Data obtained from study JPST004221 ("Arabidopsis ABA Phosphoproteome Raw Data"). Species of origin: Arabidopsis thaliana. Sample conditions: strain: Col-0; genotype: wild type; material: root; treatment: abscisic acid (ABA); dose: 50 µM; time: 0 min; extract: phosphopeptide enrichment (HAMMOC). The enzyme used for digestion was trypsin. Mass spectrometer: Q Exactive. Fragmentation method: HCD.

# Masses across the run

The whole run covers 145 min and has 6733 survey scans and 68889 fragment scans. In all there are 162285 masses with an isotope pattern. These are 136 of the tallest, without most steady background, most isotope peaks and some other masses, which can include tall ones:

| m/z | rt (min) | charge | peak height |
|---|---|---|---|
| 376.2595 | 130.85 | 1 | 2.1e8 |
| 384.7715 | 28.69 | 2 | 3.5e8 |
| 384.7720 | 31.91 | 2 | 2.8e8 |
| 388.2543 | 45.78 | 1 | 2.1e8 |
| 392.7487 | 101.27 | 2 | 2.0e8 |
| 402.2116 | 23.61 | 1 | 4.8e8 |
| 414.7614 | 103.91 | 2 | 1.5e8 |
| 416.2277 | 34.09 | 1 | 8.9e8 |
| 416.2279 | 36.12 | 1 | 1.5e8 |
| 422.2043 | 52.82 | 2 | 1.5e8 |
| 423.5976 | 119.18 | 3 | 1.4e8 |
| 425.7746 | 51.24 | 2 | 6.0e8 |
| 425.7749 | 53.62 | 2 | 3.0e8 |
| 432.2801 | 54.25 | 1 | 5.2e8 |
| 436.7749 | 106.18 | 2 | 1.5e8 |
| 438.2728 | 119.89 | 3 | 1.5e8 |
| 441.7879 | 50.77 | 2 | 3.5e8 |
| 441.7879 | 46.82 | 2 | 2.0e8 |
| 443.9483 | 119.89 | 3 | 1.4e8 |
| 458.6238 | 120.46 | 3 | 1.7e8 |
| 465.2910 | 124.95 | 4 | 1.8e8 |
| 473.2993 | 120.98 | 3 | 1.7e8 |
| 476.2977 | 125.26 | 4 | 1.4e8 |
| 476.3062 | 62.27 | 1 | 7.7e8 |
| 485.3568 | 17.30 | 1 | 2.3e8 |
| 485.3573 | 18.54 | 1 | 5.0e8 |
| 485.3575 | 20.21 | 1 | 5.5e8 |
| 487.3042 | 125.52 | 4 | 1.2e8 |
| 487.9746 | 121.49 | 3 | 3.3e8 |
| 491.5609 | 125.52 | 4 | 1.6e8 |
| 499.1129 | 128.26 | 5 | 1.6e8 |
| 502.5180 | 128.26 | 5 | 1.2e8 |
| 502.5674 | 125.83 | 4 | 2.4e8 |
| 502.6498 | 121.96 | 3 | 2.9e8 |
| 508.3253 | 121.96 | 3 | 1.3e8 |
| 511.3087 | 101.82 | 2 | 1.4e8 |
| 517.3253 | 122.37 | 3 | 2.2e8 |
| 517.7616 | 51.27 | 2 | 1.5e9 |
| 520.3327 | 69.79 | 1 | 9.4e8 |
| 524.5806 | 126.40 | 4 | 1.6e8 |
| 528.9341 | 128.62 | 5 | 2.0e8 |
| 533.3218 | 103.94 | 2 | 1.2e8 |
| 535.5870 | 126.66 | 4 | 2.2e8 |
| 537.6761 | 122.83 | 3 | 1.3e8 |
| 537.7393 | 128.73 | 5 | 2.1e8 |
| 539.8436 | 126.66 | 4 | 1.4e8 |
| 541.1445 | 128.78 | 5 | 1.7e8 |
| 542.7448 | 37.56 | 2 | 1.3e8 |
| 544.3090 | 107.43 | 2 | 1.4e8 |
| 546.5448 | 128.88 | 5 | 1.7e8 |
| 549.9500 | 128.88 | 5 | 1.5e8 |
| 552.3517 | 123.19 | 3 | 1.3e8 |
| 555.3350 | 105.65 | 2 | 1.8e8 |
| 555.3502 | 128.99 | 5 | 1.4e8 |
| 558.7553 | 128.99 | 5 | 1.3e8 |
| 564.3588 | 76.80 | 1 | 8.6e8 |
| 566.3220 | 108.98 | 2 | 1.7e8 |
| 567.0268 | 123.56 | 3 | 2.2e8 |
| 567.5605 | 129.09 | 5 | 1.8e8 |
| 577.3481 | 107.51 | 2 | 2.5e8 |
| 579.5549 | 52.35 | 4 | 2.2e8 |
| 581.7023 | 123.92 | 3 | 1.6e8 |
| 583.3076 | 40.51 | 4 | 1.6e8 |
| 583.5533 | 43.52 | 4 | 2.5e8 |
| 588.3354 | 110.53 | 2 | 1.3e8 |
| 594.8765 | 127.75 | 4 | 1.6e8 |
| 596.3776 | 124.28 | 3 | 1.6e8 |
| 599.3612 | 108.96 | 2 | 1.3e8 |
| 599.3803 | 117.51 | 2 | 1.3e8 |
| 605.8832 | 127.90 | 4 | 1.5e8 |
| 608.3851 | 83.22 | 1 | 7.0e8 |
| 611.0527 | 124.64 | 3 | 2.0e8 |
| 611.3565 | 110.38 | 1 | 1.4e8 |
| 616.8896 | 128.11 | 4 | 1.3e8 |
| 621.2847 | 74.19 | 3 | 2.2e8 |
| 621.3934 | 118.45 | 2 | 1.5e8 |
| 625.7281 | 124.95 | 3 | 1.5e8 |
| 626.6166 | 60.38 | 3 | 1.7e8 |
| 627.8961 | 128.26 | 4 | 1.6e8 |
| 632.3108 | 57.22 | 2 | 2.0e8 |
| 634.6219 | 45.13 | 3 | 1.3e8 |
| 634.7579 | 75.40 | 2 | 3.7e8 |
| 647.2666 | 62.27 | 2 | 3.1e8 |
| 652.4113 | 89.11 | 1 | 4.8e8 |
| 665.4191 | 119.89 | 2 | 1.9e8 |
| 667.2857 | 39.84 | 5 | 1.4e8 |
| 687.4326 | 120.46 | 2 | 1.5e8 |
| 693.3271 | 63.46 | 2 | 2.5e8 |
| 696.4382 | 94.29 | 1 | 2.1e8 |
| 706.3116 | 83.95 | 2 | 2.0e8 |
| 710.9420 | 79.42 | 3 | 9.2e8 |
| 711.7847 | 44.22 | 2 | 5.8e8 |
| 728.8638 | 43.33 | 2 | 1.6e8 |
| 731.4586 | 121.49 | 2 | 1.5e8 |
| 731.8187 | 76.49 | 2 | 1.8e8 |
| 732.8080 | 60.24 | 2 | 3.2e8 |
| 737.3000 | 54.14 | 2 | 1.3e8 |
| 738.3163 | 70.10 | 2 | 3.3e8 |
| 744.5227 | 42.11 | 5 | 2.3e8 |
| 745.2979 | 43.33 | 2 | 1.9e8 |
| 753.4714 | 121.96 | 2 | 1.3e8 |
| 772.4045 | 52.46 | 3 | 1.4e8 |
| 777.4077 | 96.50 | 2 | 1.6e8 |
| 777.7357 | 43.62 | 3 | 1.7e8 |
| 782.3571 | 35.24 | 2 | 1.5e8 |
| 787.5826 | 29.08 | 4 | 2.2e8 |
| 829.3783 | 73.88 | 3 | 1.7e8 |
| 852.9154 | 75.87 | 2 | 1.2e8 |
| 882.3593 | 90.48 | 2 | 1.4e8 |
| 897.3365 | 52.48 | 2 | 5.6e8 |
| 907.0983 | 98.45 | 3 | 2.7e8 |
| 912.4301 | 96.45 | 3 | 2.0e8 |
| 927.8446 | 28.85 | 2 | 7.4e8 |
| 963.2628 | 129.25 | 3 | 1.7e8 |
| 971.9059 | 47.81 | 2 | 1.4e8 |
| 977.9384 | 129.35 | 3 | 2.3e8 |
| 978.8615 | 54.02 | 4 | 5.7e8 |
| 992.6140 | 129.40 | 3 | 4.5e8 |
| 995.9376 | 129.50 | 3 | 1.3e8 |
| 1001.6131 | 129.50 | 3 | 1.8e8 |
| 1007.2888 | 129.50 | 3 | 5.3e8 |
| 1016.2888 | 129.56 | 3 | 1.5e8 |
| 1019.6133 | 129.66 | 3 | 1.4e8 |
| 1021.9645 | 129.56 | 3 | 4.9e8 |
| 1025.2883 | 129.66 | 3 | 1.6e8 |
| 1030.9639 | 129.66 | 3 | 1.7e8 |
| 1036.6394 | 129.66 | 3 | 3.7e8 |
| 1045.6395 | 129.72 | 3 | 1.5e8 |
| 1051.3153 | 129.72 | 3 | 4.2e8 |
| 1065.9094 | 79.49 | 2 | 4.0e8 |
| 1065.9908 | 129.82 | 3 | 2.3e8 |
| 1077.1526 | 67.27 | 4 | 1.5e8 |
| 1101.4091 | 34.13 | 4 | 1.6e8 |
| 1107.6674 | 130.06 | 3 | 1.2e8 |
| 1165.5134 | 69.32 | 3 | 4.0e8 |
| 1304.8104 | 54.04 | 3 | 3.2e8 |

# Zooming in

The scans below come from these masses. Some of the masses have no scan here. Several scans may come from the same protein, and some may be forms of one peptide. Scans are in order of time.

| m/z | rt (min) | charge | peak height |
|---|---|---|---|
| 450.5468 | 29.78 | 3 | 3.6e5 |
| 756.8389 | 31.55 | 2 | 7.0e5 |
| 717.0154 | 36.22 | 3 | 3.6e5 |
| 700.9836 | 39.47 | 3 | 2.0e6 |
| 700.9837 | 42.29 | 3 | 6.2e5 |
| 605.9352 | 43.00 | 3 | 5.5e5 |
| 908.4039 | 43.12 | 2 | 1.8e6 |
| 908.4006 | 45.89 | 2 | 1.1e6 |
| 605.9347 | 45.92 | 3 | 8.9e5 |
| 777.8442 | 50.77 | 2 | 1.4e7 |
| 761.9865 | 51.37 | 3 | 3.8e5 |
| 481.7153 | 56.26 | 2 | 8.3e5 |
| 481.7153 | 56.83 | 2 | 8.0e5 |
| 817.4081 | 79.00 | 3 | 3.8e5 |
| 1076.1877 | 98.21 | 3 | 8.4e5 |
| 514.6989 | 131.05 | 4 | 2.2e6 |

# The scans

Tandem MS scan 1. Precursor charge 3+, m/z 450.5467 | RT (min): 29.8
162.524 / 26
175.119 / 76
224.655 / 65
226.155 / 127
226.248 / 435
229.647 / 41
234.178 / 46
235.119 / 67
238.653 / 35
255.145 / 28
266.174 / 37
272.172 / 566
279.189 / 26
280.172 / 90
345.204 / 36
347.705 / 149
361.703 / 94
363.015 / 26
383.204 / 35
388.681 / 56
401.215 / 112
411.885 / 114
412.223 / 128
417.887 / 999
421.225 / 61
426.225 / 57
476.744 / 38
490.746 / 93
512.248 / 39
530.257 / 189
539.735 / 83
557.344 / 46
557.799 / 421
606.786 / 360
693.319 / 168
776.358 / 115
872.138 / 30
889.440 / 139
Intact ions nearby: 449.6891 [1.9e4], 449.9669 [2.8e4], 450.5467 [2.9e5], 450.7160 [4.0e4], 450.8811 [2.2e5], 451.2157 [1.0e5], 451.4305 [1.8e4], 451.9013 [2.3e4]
Sequences that fit:
#1 HPKLT(+79.97)YEEPR 99%
Interpreted peaks: 417.887 = parent-H3PO4^3; 272.172 = y2; 557.799 = y9-H3PO4^2; 606.786 = y9^2; 530.257 = y4; 693.319 = y5; 889.440 = y7-H3PO4; 226.155 = internal PK; 776.358 = y6-H3PO4; 401.215 = y3; 361.703 = b6-H3PO4^2; 490.746 = b8-H3PO4^2; 280.172 = b5-H3PO4^2; 539.735 = b8^2; 175.119 = y1; 235.119 = b2; 426.225 = b7-H3PO4^2; 388.681 = y6-H3PO4^2; 229.647 = b4-H2O^2; 512.248 = y4-H2O; 345.204 = b3-H2O; 238.653 = b4^2; 383.204 = y3-H2O; 255.145 = y2-NH3

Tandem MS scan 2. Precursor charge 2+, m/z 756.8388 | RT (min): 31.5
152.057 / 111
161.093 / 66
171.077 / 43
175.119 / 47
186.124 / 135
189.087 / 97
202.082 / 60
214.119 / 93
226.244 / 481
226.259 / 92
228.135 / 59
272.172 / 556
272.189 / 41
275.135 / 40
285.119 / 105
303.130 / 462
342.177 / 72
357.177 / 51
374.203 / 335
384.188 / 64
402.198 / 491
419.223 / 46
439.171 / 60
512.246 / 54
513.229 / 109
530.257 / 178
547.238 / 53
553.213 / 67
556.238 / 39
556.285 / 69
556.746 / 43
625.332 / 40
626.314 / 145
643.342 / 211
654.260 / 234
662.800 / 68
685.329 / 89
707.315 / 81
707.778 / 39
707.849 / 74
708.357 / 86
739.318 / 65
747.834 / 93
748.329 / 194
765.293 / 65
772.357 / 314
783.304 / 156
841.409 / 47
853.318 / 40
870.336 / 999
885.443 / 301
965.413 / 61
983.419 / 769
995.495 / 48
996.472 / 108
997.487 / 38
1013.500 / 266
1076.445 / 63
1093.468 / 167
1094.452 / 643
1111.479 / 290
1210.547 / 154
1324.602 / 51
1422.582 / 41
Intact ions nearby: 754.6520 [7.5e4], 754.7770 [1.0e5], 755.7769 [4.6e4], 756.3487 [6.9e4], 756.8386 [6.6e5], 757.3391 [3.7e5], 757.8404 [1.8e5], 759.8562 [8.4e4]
Sequences that fit:
#1 TSNVQLSETNS(+79.97)PR 99%
Interpreted peaks: 870.336 = y7; 983.419 = y8; 1094.452 = y9-NH3; 272.172 = y2; 402.198 = b4; 303.130 = b3; 374.203 = a4; 772.357 = y7-H3PO4; 885.443 = y8-H3PO4; 1111.479 = y9; 1013.500 = y9-H3PO4; 654.260 = y5; 643.342 = b6; 748.329 = parent-NH3^2; 530.257 = b5; 1093.468 = y9-H2O; 783.304 = y6; 1210.547 = y10; 626.314 = b6-NH3; 186.124 = internal NV-CO; 513.229 = b5-NH3; 285.119 = b3-H2O; 189.087 = b2; 214.119 = internal NV; 747.834 = parent-H2O^2; 685.329 = y6-H3PO4; 708.357 = parent-H3PO4^2 isotope; 707.849 = parent-H3PO4^2; 342.177 = internal NVQ; 556.285 = y5-H3PO4; 662.800 = y11^2; 553.213 = y4; 161.093 = a2; 765.293 = y6-H2O; 384.188 = b4-H2O; 965.413 = y8-H2O; 439.171 = y3; 202.082 = internal SN; 228.135 = internal VQ; 512.246 = b5-H2O; 547.238 = y9-H2O^2; 1324.602 = y11; 841.409 = b8-H2O; 175.119 = y1; 171.077 = b2-H2O; 275.135 = a3; 625.332 = b6-H2O; 556.238 = y9^2

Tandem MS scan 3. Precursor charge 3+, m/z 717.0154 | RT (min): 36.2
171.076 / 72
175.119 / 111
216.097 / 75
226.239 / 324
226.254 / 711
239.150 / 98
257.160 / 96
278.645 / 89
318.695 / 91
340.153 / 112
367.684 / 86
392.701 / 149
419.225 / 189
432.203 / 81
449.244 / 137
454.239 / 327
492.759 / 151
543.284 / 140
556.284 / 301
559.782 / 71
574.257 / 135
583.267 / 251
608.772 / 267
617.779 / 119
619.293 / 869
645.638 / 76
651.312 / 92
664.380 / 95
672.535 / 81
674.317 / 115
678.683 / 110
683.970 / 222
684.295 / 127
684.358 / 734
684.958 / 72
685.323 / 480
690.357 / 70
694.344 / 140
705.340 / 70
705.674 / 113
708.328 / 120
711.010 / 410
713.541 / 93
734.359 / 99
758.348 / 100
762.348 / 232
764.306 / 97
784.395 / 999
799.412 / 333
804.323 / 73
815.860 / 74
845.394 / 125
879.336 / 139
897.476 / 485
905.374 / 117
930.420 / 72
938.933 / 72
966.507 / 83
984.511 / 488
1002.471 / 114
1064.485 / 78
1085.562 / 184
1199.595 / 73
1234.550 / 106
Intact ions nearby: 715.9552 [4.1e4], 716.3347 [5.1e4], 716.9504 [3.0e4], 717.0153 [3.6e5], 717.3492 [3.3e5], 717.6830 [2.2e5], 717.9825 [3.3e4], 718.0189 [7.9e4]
Sequences that fit:
#1 KQQS(+79.97)PITSNTSIVEHNSAK 99%
Interpreted peaks: 784.395 = y7; 684.358 = parent-H3PO4^3; 984.511 = y9; 897.476 = y8; 685.323 = y6; 711.010 = parent-H2O^3; 799.412 = y15^2; 454.239 = b4-H3PO4; 556.284 = y5; 583.267 = b10^2; 762.348 = b6; 419.225 = y4; 1085.562 = y10; 492.759 = y9^2; 392.701 = y7^2; 543.284 = y10^2; 694.344 = y13^2; 449.244 = y8^2; 574.257 = b10-H2O^2; 845.394 = b7-H2O; 617.779 = b11-H2O^2; 674.317 = b12-H2O^2; 1234.550 = b11-H2O; 734.359 = a6; 239.150 = b2-H2O; 257.160 = b2; 664.380 = b6-H3PO4; 278.645 = y5^2; 966.507 = b9-H3PO4; 432.203 = b7^2; 1064.485 = b9; 216.097 = internal NT; 1199.595 = y11

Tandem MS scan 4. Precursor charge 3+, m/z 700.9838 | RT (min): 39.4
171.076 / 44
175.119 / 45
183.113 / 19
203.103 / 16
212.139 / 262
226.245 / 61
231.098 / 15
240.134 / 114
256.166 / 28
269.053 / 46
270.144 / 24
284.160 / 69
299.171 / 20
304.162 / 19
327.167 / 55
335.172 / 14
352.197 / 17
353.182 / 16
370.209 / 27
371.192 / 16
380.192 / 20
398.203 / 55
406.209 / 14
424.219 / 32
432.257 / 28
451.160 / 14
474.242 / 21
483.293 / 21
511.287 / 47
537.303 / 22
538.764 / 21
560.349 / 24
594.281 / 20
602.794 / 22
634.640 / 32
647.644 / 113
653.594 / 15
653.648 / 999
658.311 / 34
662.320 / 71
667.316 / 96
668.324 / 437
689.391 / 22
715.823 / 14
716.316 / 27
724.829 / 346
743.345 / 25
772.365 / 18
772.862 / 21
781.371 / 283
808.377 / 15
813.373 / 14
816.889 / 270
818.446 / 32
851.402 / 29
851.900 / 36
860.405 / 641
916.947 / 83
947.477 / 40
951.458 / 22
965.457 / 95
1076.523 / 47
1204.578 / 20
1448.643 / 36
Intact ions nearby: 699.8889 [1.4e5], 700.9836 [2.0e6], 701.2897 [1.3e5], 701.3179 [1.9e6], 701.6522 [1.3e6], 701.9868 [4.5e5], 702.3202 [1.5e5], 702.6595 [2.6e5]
Sequences that fit:
#1 TS(+79.97)LSAIDEQEEEEKKER 95%
Interpreted peaks: 860.405 = y14^2; 668.324 = parent-H3PO4^3; 724.829 = y11^2; 781.371 = y12^2; 816.889 = y13^2; 667.316 = y10^2; 916.947 = y15^2; 284.160 = b3-H3PO4; 1076.523 = y8; 269.053 = b2; 175.119 = y1; 171.076 = b2-H3PO4; 947.477 = y7; 1448.643 = y11; 851.900 = y14-NH3^2; 658.311 = y10-H2O^2; 851.402 = y14-H2O^2; 432.257 = y3; 716.316 = y11-NH3^2; 560.349 = y4; 602.794 = y9^2; 689.391 = y5; 951.458 = y16-H3PO4^2; 474.242 = y7^2; 772.862 = y12-NH3^2; 538.764 = y8^2; 1204.578 = y9; 594.281 = y9-NH3^2; 304.162 = y2; 772.365 = y12-H2O^2; 371.192 = b4-H3PO4; 808.377 = y13-NH3^2; 451.160 = b4-H2O; 715.823 = y11-H2O^2

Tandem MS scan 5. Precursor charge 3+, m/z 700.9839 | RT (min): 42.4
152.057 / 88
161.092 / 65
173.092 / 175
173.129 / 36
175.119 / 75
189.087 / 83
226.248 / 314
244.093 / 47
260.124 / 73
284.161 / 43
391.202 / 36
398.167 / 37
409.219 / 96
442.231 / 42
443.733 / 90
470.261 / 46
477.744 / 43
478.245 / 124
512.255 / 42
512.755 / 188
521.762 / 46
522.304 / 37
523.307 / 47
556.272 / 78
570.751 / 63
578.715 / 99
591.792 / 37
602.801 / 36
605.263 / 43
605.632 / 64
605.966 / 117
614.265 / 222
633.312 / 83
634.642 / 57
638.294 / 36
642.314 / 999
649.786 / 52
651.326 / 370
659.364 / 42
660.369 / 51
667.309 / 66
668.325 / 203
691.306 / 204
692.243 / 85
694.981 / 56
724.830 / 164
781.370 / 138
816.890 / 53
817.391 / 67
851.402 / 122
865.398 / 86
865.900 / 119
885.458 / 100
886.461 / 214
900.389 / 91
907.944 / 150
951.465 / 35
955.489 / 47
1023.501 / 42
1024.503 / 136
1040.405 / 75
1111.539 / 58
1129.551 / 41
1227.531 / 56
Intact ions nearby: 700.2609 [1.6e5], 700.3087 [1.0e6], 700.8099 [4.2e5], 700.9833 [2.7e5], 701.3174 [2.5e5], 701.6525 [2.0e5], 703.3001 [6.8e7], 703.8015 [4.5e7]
The same precursor as scan 4, but 3 min later. A modification may sit on another residue here, which would move the fragments between the two sites. The peaks in common include scan 4's y1, y9^2, y10^2, y11^2, y12^2 and y13^2.
Sequences that fit:
#1 TSLS(+79.97)AIDEQEEEEKKER 99%
Interpreted peaks: 668.325 = parent-H3PO4^3; 724.830 = y11^2; 907.944 = y15-H3PO4^2; 781.370 = y12^2; 851.402 = y14-H3PO4^2; 900.389 = y14^2; 189.087 = b2; 175.119 = y1; 817.391 = y13^2 isotope; 667.309 = y10^2; 161.092 = a2; 694.981 = parent-H2O^3; 816.890 = y13^2; 284.161 = b3-H2O; 442.231 = b5-H3PO4; 602.801 = y9^2; 638.294 = y15^3; 951.465 = y16-H3PO4^2

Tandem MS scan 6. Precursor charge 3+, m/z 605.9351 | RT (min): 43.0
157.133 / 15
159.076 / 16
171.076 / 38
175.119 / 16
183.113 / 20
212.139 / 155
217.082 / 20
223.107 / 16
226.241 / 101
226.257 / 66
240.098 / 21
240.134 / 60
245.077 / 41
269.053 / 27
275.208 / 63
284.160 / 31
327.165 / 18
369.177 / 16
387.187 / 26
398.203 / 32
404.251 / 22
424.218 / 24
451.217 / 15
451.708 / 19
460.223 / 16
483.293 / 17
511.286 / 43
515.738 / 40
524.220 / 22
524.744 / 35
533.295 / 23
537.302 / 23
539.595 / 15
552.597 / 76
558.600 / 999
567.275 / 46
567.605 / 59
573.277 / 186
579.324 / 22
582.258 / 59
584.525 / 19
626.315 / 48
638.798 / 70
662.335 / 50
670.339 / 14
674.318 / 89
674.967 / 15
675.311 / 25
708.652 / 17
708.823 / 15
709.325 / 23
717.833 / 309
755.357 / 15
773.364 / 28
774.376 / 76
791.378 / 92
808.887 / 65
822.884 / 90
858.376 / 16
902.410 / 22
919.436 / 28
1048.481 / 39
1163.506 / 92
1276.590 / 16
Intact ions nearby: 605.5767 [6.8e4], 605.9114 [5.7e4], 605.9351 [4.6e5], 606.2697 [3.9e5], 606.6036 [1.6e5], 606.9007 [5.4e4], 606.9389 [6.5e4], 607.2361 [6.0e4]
Relative to scan 4, this peptide measures about 285.15 Da lighter. Shared peaks include scan 4's b2. Moved by the same mass: that scan's y4 to 275.208 (y2 here), y5 to 404.251 (y3 here), y7 to 662.335 (y5 here), y8 to 791.378 (y6 here), y9 to 919.436 (y7 here).
Sequences that fit:
#1 TS(+79.97)LSAIDEQEEEEKK 90%
#2 T(+79.97)SLSAIDEQEEEEKK 5%
The fragments leave the site open.
Interpreted peaks (first sequence): 717.833 = y12^2; 573.277 = parent-H3PO4^3; 1163.506 = y9; 791.378 = y6; 674.318 = y11^2; 774.376 = y13^2; 638.798 = y10^2; 808.887 = y14-H3PO4^2; 275.208 = y2; 582.258 = y9^2; 662.335 = y5; 245.077 = internal DE; 515.738 = y8-H2O^2; 1048.481 = y8; 171.076 = b2-H3PO4; 524.744 = y8^2; 284.160 = b3-H3PO4; 919.436 = y7; 773.364 = y6-H2O; 269.053 = b2; 387.187 = y6-H2O^2; 533.295 = y4; 709.325 = y12-NH3^2; 404.251 = y3; 902.410 = y7-NH3; 217.082 = internal DE-CO; 451.708 = y7-NH3^2; 1276.590 = y10; 460.223 = y7^2; 159.076 = internal SA; 708.823 = y12-H2O^2; 451.217 = y7-H2O^2; 670.339 = b7-H3PO4

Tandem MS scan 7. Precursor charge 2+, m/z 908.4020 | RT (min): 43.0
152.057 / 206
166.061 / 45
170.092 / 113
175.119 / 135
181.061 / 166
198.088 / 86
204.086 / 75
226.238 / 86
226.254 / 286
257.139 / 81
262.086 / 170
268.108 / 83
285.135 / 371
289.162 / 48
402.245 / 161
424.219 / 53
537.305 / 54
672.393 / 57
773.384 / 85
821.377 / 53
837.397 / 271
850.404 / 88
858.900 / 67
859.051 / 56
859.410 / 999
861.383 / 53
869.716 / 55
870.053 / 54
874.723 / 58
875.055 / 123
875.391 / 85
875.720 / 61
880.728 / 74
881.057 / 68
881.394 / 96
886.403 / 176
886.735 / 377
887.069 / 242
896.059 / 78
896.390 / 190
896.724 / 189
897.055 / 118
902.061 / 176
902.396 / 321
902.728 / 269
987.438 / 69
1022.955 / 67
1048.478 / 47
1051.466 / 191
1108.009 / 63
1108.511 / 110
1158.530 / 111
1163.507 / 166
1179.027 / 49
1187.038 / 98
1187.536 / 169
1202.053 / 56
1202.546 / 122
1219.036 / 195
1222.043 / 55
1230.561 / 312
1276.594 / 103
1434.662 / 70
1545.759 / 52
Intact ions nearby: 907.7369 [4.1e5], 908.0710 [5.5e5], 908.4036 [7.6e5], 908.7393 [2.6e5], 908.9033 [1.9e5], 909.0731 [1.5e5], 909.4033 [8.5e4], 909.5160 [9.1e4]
Same neutral mass as scan 6, at another charge and at about the same time. A modification may sit on another residue here, which would move the fragments between the two sites. Recurring here: scan 6's y8, y9 and y10.
Sequences that fit:
#1 T(+79.97)SLSAIDEQEEEEKK 75%
#2 TS(+79.97)LSAIDEQEEEEKK 15%
The fragments leave the site open.
Interpreted peaks (first sequence): 859.410 = parent-H3PO4^2; 902.396 = y7-NH3; 1163.507 = y9; 1276.594 = y10; 1434.662 = y12; 1048.478 = y8

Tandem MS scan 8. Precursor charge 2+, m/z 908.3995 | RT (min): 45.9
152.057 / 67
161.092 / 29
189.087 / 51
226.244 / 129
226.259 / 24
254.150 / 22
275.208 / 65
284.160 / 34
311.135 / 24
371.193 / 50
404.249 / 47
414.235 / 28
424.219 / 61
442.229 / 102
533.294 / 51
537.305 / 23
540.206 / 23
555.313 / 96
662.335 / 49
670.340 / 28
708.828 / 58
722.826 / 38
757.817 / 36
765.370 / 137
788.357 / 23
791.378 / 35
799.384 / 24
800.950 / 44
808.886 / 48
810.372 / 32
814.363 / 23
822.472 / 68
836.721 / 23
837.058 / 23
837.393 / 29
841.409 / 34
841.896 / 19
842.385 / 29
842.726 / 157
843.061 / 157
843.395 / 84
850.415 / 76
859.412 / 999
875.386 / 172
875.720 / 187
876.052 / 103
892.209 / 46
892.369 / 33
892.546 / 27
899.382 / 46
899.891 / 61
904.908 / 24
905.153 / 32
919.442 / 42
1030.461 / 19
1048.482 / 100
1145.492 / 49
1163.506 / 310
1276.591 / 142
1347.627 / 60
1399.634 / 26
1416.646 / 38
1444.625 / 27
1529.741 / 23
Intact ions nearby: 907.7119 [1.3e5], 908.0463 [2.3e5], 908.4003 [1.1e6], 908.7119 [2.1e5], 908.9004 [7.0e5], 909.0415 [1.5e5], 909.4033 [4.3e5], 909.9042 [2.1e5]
The same neutral mass as scan 6, at another charge, but 3 min later. A modification may sit on another residue here, which would move the fragments between the two sites. Shared peaks include scan 6's y3, y4, y5, y6, y7, y8, y9 and y10.
Sequences that fit:
#1 TSLS(+79.97)AIDEQEEEEKK 99%
Interpreted peaks: 859.412 = parent-H3PO4^2; 1163.506 = y9; 1276.591 = y10; 765.370 = y13-H3PO4^2; 442.229 = b5-H3PO4; 1048.482 = y8; 555.313 = b6-H3PO4; 275.208 = y2; 899.891 = parent-NH3^2; 1347.627 = y11; 708.828 = y12-H3PO4^2; 189.087 = b2; 533.294 = y4; 371.193 = b4-H3PO4; 1145.492 = y9-H2O; 662.335 = y5; 808.886 = y14-H3PO4^2; 404.249 = y3; 919.442 = y7; 1416.646 = y12-H3PO4; 757.817 = y12^2; 791.378 = y6; 284.160 = b3-H2O; 161.092 = a2; 670.340 = b7-H3PO4; 799.384 = b8-H3PO4; 814.363 = y13^2; 1529.741 = y13-H3PO4; 540.206 = b5; 1030.461 = y8-H2O

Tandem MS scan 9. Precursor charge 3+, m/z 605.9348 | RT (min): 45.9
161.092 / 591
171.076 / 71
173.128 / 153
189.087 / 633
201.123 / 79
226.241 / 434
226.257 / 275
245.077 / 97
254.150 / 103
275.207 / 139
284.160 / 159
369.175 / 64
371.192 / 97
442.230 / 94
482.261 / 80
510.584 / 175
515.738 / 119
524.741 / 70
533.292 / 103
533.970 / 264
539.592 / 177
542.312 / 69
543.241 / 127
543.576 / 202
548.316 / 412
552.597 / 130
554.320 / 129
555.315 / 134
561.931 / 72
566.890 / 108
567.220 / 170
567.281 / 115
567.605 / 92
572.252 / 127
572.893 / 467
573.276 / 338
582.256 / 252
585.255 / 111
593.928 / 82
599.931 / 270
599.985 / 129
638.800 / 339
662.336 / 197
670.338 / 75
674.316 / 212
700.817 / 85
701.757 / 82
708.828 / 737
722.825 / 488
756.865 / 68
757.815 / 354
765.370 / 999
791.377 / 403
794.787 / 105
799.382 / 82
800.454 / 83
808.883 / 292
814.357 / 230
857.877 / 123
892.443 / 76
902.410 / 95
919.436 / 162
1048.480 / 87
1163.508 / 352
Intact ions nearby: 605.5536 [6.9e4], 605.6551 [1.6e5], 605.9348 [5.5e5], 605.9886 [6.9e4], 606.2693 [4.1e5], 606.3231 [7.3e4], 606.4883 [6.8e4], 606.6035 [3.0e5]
The same precursor as scan 6, but 3 min later. A modification may sit on another residue here, which would move the fragments between the two sites. Recurring here: that scan's y6, y7, y8, y8^2, y9, y9^2, y10^2 and y11^2.
Sequences that fit:
#1 TSLS(+79.97)AIDEQEEEEKK 99%
Interpreted peaks: 765.370 = y13-H3PO4^2; 708.828 = y12-H3PO4^2; 189.087 = b2; 161.092 = a2; 791.377 = y6; 757.815 = y12^2; 1163.508 = y9; 638.800 = y10^2; 573.276 = parent-H3PO4^3; 808.883 = y14-H3PO4^2; 599.931 = parent-H2O^3; 582.256 = y9^2; 814.357 = y13^2; 674.316 = y11^2; 543.576 = y13^3 isotope; 662.336 = y5; 919.436 = y7; 284.160 = b3-H2O; 173.128 = internal SL-CO; 275.207 = y2; 555.315 = b6-H3PO4; 543.241 = y13^3; 572.252 = y14^3; 857.877 = y14^2; 515.738 = y8-H2O^2; 533.292 = y4; 245.077 = internal DE; 371.192 = b4-H3PO4; 902.410 = y7-NH3; 442.230 = b5-H3PO4; 1048.480 = y8; 799.382 = b8-H3PO4; 201.123 = internal SL; 670.338 = b7-H3PO4; 171.076 = b2-H2O; 524.741 = y8^2

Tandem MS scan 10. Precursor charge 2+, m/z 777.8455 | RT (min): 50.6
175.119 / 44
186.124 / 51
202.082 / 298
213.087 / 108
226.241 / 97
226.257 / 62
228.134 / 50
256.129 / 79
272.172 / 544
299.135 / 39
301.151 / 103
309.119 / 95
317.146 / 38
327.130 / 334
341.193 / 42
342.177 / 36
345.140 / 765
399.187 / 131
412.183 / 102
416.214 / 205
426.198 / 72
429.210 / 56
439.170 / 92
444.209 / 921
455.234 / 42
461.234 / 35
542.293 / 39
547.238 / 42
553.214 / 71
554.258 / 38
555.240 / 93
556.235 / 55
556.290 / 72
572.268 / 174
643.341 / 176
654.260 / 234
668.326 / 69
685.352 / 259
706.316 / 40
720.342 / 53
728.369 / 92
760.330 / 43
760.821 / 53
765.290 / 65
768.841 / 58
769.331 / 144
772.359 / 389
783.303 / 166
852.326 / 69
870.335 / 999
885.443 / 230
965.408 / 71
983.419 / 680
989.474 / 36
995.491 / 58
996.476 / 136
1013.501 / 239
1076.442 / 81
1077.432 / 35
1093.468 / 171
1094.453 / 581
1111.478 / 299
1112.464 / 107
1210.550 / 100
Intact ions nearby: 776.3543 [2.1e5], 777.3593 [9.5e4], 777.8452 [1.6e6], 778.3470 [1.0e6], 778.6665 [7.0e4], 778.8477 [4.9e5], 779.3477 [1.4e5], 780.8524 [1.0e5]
Against scan 2, this peptide measures about 42.01 Da heavier. The peaks in common include scan 2's y3, y4, y5, y6, y7, y8, y9 and y10. Moved by the same mass: scan 2's b3 to 345.140, b4 to 444.209, b5 to 572.268, b6 to 685.352.
Sequences that fit:
#1 (+42.01)-TSNVQLSETNS(+79.97)PR 99%
Interpreted peaks: 870.335 = y7; 444.209 = b4; 345.140 = b3; 983.419 = y8; 1094.453 = y9-NH3; 272.172 = y2; 772.359 = y7-H3PO4; 327.130 = b3-H2O; 1111.478 = y9; 202.082 = internal SN; 685.352 = b6; 1013.501 = y9-H3PO4; 654.260 = y5; 885.443 = y8-H3PO4; 416.214 = a4; 572.268 = b5; 1093.468 = y9-H2O; 783.303 = y6; 769.331 = parent-NH3^2; 213.087 = b2-H2O; 301.151 = internal SNV; 1210.550 = y10; 555.240 = b5-NH3; 439.170 = y3; 556.290 = y5-H3PO4; 426.198 = b4-H2O; 553.214 = y4; 965.408 = y8-H2O; 668.326 = b6-NH3; 852.326 = y7-H2O; 765.290 = y6-H2O; 768.841 = parent-H2O^2; 429.210 = internal SNVQ; 228.134 = internal VQ; 175.119 = y1; 341.193 = y3-H3PO4; 455.234 = y4-H3PO4; 547.238 = y9-H2O^2; 706.316 = y12^2; 554.258 = b5-H2O; 317.146 = a3; 342.177 = internal NVQ

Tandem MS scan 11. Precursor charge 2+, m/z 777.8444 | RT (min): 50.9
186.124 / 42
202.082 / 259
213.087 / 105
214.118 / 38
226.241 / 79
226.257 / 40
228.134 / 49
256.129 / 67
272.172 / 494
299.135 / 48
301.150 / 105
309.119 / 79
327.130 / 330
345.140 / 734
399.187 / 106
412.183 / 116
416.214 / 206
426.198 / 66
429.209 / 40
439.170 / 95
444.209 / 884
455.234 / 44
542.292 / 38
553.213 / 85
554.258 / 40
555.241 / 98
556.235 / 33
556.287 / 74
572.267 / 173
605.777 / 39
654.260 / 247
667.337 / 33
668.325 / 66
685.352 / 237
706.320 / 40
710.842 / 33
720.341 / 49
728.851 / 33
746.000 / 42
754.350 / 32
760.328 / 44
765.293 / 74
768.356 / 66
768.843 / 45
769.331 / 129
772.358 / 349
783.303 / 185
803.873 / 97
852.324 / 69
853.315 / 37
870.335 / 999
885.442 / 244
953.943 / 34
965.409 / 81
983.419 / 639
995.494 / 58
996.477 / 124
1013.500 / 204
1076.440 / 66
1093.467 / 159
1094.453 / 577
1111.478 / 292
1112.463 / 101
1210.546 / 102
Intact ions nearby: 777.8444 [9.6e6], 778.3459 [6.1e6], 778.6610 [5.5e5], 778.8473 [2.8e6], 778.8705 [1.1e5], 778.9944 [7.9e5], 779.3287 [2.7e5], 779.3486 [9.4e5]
Same precursor as scan 10 and at about the same time. Shared peaks include that scan's y4, y5, y6, y7, y8, y9, y10 and y12^2.
Sequences that fit:
#1 (+42.01)-TSNVQLSETNS(+79.97)PR 99%
Interpreted peaks: 870.335 = y7; 444.209 = b4; 345.140 = b3; 983.419 = y8; 1094.453 = y9-NH3; 272.172 = y2; 772.358 = y7-H3PO4; 327.130 = b3-H2O; 1111.478 = y9; 202.082 = internal SN; 654.260 = y5; 885.442 = y8-H3PO4; 685.352 = b6; 416.214 = a4; 1013.500 = y9-H3PO4; 783.303 = y6; 572.267 = b5; 1093.467 = y9-H2O; 769.331 = parent-NH3^2; 301.150 = internal SNV; 213.087 = b2-H2O; 1210.546 = y10; 555.241 = b5-NH3; 439.170 = y3; 553.213 = y4; 965.409 = y8-H2O; 556.287 = y5-H3PO4; 765.293 = y6-H2O; 852.324 = y7-H2O; 668.325 = b6-NH3; 426.198 = b4-H2O; 228.134 = internal VQ; 768.843 = parent-H2O^2; 455.234 = y4-H3PO4; 186.124 = internal NV-CO; 429.209 = internal SNVQ; 706.320 = y12^2; 554.258 = b5-H2O; 605.777 = y10^2; 214.118 = internal NV; 853.315 = y7-NH3; 667.337 = b6-H2O; 728.851 = parent-H3PO4^2

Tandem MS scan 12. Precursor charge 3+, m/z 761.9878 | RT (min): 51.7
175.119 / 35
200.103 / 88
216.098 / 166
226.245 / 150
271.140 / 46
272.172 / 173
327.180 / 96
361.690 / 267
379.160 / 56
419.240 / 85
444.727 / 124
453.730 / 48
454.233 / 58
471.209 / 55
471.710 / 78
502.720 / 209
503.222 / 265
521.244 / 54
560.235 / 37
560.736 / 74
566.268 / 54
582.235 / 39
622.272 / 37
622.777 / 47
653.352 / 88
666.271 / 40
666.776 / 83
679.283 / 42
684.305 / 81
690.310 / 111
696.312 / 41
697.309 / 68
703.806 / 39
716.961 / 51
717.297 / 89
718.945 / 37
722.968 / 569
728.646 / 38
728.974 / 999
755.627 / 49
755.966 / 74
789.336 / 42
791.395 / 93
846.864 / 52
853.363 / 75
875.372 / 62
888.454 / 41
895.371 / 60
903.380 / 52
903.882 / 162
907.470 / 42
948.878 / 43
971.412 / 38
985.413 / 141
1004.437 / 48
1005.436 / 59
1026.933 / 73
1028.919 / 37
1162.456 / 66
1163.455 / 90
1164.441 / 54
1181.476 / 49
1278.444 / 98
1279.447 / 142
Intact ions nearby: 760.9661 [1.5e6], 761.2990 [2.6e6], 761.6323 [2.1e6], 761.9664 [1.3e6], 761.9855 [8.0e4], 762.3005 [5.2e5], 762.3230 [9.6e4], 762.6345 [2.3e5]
Sequences that fit:
#1 IYGNIHYS(+79.97)HDLSSY(+79.97)TTPR 15%
#2 IYGNIHY(+79.97)SHDLSSY(+79.97)TTPR 10%
#3 IYGNIHYS(+79.97)HDLSSYTT(+79.97)PR 10%
#4 IYGNIHY(+79.97)SHDLSSYTT(+79.97)PR 10%
#5 other 55%
The fragments leave the site open.
Interpreted peaks (first sequence): 503.222 = y8^2 isotope; 502.720 = y8^2; 272.172 = y2; 717.297 = y5; 697.309 = b11^2; 1005.436 = y8 isotope; 1004.437 = y8; 560.235 = y9^2; 175.119 = y1

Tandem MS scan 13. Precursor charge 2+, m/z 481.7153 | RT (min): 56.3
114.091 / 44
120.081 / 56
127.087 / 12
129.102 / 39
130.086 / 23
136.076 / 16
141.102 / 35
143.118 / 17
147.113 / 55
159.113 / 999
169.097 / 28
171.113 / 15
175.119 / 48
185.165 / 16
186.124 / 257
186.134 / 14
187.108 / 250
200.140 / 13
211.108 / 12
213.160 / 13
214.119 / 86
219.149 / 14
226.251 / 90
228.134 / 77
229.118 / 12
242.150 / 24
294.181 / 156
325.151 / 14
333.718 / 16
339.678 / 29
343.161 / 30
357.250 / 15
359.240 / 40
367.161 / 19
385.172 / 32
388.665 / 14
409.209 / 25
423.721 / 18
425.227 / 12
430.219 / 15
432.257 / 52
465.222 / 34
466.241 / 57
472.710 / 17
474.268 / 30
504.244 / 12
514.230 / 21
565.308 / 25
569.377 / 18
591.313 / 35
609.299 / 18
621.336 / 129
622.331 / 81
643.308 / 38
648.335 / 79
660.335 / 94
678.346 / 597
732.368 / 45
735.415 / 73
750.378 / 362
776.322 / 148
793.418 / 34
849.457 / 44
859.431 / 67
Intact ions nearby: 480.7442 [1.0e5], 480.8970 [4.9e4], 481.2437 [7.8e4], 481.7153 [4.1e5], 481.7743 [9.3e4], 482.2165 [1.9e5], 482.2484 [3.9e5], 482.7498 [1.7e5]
Sequences that fit:
#1 SVSS(+79.97)LDFK 65%
#2 SVS(+79.97)SLDFK 30%
The fragments leave the site open.
Interpreted peaks (first sequence): 159.113 = a2; 678.346 = y6-H3PO4; 187.108 = b2; 294.181 = y2; 776.322 = y6; 120.081 = imm F; 147.113 = y1; 129.102 = y1-H2O; 591.313 = y5-H3PO4; 343.161 = b4-H3PO4; 339.678 = y6-H3PO4^2; 169.097 = b2-H2O; 409.209 = y3; 130.086 = y1-NH3; 472.710 = parent-H2O^2; 388.665 = y6^2; 229.118 = internal LD
Likely also present: NVEFDALR, 2+, precursor 482.25. Ions: 175.119 = y1; 214.119 = b2; 359.240 = y3; 474.268 = y4; 621.336 = y5; 750.378 = y6

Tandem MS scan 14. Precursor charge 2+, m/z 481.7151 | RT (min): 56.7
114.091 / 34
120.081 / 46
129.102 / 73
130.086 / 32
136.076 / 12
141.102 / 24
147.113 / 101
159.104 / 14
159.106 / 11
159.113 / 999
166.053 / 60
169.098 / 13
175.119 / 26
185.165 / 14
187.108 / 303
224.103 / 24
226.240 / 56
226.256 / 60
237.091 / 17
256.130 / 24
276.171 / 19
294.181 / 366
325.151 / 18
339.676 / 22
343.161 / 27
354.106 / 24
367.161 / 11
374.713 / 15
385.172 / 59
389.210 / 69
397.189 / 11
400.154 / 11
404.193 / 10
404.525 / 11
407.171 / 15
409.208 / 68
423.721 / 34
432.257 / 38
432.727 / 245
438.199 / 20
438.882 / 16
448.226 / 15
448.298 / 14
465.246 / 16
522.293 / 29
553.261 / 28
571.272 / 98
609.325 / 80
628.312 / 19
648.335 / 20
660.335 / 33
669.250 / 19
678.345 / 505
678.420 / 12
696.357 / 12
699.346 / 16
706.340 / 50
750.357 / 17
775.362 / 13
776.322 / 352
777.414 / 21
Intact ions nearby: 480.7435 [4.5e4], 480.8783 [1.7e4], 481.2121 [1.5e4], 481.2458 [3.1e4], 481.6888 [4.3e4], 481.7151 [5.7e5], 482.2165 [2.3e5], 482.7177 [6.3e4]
Sequences that fit:
#1 SVS(+79.97)SLDFK 99%
Interpreted peaks: 159.113 = a2; 678.345 = y6-H3PO4; 294.181 = y2; 776.322 = y6; 187.108 = b2; 432.727 = parent-H3PO4^2; 147.113 = y1; 571.272 = b6-H3PO4; 609.325 = y5; 129.102 = y1-H2O; 389.210 = y7-H3PO4^2; 409.208 = y3; 120.081 = imm F; 130.086 = y1-NH3; 522.293 = y4; 343.161 = b4-H3PO4; 256.130 = b3-H3PO4; 354.106 = b3; 339.676 = y6-H3PO4^2; 777.414 = y7-H3PO4; 438.199 = y7^2; 669.250 = b6; 276.171 = y2-H2O; 169.098 = b2-H2O

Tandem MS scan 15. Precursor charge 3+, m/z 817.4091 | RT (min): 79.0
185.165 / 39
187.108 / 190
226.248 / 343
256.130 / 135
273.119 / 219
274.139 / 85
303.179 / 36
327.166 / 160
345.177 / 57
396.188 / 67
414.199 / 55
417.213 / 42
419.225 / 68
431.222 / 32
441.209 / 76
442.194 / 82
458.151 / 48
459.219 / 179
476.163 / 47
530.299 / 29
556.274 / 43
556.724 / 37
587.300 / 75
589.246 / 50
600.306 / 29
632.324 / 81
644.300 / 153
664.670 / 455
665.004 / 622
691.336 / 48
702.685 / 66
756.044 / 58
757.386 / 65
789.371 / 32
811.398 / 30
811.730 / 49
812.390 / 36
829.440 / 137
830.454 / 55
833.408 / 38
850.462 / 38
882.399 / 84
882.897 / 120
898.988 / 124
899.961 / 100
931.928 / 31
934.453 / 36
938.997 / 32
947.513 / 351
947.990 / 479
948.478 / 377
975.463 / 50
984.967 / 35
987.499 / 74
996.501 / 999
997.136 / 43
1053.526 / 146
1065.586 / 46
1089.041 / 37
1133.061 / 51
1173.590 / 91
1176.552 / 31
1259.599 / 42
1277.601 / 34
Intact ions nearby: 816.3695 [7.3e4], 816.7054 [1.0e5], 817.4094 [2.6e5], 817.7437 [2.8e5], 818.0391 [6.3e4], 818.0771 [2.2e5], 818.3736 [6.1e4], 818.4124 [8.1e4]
Sequences that fit:
#1 SVSANPPPVVQQHLS(+79.97)PEALSGQK 90%
Interpreted peaks: 996.501 = y18^2; 947.513 = y18-H3PO4^2; 273.119 = internal SAN; 187.108 = b2; 459.219 = b5; 327.166 = b4-H2O; 1053.526 = y19^2; 829.440 = y8; 256.130 = b3-H2O; 898.988 = y17-H3PO4^2; 1173.590 = y22-NH3^2; 274.139 = b3; 442.194 = b5-NH3; 441.209 = b5-H2O; 987.499 = y18-H2O^2; 419.225 = y4; 345.177 = b4; 811.730 = parent-NH3^3; 556.274 = b6; 850.462 = y16-H3PO4^2; 1089.041 = y20^2; 431.222 = a5; 811.398 = b15^2

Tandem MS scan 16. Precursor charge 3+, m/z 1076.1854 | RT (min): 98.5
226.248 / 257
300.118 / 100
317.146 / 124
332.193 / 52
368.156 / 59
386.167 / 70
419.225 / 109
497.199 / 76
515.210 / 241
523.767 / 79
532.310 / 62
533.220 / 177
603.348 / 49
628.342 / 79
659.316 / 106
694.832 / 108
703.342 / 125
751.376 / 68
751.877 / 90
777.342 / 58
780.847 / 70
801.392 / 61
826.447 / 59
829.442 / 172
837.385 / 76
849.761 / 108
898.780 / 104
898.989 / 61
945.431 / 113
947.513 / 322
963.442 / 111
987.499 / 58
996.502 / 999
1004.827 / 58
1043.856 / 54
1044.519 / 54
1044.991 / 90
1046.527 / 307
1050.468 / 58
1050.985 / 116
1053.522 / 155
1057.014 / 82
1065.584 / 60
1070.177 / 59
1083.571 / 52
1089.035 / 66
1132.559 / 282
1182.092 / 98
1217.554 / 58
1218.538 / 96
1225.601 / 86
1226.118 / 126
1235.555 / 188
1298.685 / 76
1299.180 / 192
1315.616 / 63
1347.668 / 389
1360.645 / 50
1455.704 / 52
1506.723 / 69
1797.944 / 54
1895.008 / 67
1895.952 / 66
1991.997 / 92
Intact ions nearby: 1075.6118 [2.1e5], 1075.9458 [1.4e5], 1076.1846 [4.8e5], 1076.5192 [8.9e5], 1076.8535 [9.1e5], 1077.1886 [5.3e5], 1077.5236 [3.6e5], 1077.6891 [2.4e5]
Compared with scan 15, the neutral mass is about 776.33 Da heavier. Shared peaks include scan 15's y4, y8, y18^2, y19^2 and y20^2. Shifted by that mass: scan 15's b2 to 963.442 (b9 here), b3 to 1050.468 (b10 here), b5 to 1235.555 (b12 here).
Sequences that fit:
#1 SQTSEPFSVSANPPPVVQQHLS(+79.97)PEALSGQK 99%
Interpreted peaks: 996.502 = y18^2; 1347.668 = y25^2; 947.513 = y18-H3PO4^2; 1132.559 = y21^2; 515.210 = b5-H2O; 1299.180 = y25-H3PO4^2 isotope; 1235.555 = b12; 533.220 = b5; 829.442 = y8; 1053.522 = y19^2; 317.146 = b3; 945.431 = b9-H2O; 963.442 = b9; 419.225 = y4; 300.118 = b3-NH3; 1182.092 = y22^2; 1218.538 = b12-NH3; 1991.997 = y18; 1225.601 = y23^2; 1298.685 = y25-H3PO4^2; 386.167 = b4-H2O; 1089.035 = y20^2; 532.310 = y5; 801.392 = y14^2; 898.989 = y17-H3PO4^2; 1070.177 = parent-H2O^3; 1217.554 = b12-H2O; 777.342 = b7; 1050.468 = b10; 987.499 = y18-H2O^2; 1044.519 = y19-H2O^2; 332.193 = y3; 1083.571 = y21-H3PO4^2; 1455.704 = y27^2; 603.348 = y6

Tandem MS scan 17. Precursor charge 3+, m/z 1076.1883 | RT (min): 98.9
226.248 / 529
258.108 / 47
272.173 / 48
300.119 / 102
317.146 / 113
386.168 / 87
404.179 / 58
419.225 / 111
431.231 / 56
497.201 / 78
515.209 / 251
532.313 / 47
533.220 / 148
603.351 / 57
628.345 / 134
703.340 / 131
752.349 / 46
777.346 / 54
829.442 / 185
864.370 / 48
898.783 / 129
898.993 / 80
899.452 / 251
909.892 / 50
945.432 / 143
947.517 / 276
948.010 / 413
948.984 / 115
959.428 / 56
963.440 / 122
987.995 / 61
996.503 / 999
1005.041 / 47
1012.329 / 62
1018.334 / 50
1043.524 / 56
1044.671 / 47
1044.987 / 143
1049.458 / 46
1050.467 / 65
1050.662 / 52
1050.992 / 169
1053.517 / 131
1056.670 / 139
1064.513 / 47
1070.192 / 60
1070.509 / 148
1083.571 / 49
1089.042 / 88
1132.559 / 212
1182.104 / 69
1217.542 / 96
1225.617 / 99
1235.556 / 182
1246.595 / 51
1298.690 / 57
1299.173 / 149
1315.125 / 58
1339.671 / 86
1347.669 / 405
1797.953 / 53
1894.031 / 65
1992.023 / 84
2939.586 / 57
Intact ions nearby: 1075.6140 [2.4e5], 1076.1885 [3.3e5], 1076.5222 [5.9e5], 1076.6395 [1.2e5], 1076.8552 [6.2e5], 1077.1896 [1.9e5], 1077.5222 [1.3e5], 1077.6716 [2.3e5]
The same precursor as scan 16 and at about the same time. Shared peaks include scan 16's y18, y18^2, y19^2, y20^2, y21^2, y22^2, y23^2 and y25^2.
Sequences that fit:
#1 SQTSEPFSVSANPPPVVQQHLS(+79.97)PEALSGQK 99%
Interpreted peaks: 996.503 = y18^2; 948.010 = y18-H3PO4^2 isotope; 1347.669 = y25^2; 947.517 = y18-H3PO4^2; 899.452 = y16^2; 515.209 = b5-H2O; 1132.559 = y21^2; 829.442 = y8; 1235.556 = b12; 1050.992 = b20-NH3^2; 533.220 = b5; 1070.509 = parent-NH3^3; 945.432 = b9-H2O; 1053.517 = y19^2; 963.440 = b9; 317.146 = b3; 419.225 = y4; 300.119 = b3-NH3; 1225.617 = y23^2; 1217.542 = b12-H2O; 1089.042 = y20^2; 386.168 = b4-H2O; 1992.023 = y18; 898.993 = y17-H3PO4^2; 1182.104 = y22^2; 1050.467 = b10; 1894.031 = y18-H3PO4; 987.995 = y18-NH3^2; 1070.192 = parent-H2O^3; 404.179 = b4; 603.351 = y6; 1298.690 = y25-H3PO4^2; 431.231 = internal PFSV; 1043.524 = parent-H3PO4^3; 777.346 = b7; 1246.595 = y11; 1083.571 = y21-H3PO4^2; 864.370 = b8; 532.313 = y5

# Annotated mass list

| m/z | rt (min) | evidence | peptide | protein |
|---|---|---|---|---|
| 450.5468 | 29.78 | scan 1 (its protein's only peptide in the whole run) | HPKLT(+79.97)YEEPR | MBS2 (rests on one peptide) |
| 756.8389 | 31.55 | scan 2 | TSNVQLSETNS(+79.97)PR | VTL5 |
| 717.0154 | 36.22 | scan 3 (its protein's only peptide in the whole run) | KQQS(+79.97)PITSNTSIVEHNSAK | Uncharacterized protein (A0A178W701) (rests on one peptide) |
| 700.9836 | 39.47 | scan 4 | TS(+79.97)LSAIDEQEEEEKKER | VTL5 |
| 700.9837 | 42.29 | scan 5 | TSLS(+79.97)AIDEQEEEEKKER | VTL5 |
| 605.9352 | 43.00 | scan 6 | TS(+79.97)LSAIDEQEEEEKK (site uncertain) | VTL5 |
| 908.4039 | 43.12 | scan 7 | T(+79.97)SLSAIDEQEEEEKK (site uncertain) | VTL5 |
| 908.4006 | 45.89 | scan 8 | TSLS(+79.97)AIDEQEEEEKK | VTL5 |
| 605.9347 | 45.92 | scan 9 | TSLS(+79.97)AIDEQEEEEKK | VTL5 |
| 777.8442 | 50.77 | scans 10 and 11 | (+42.01)-TSNVQLSETNS(+79.97)PR | VTL5 |
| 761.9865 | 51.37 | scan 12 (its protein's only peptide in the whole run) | IYGNIHYS(+79.97)HDLSSY(+79.97)TTPR (only a guess) | GSL09, if the peptide is right (rests on one peptide) |
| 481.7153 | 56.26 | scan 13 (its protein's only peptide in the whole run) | SVSS(+79.97)LDFK (site uncertain) | Magnesium transporter CorA-like family protein (A0A654EDY3) (rests on one peptide) |
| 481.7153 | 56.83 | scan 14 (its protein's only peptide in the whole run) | SVS(+79.97)SLDFK | Magnesium transporter CorA-like family protein (A0A654EDY3) (rests on one peptide) |
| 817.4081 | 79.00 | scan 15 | SVSANPPPVVQQHLS(+79.97)PEALSGQK | At5g47790 |
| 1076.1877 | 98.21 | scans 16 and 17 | SQTSEPFSVSANPPPVVQQHLS(+79.97)PEALSGQK | At5g47790 |
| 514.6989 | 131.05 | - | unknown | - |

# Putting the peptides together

- Scans 2, 4, 5, 6, 7, 8, 9, 10 and 11: 3 peptides of Vacuolar iron transporter homolog 2.1 (VTL5, Q9LSF6). These scans cover residues 2-14 and 109-125 of its 219 residues.
- Scans 15, 16 and 17: 2 peptides of Protein phosphatase 1 regulatory inhibitor subunit PPP1R8 homolog (At5g47790, Q9FIK2). These scans cover residues 13-42 of its 369 residues.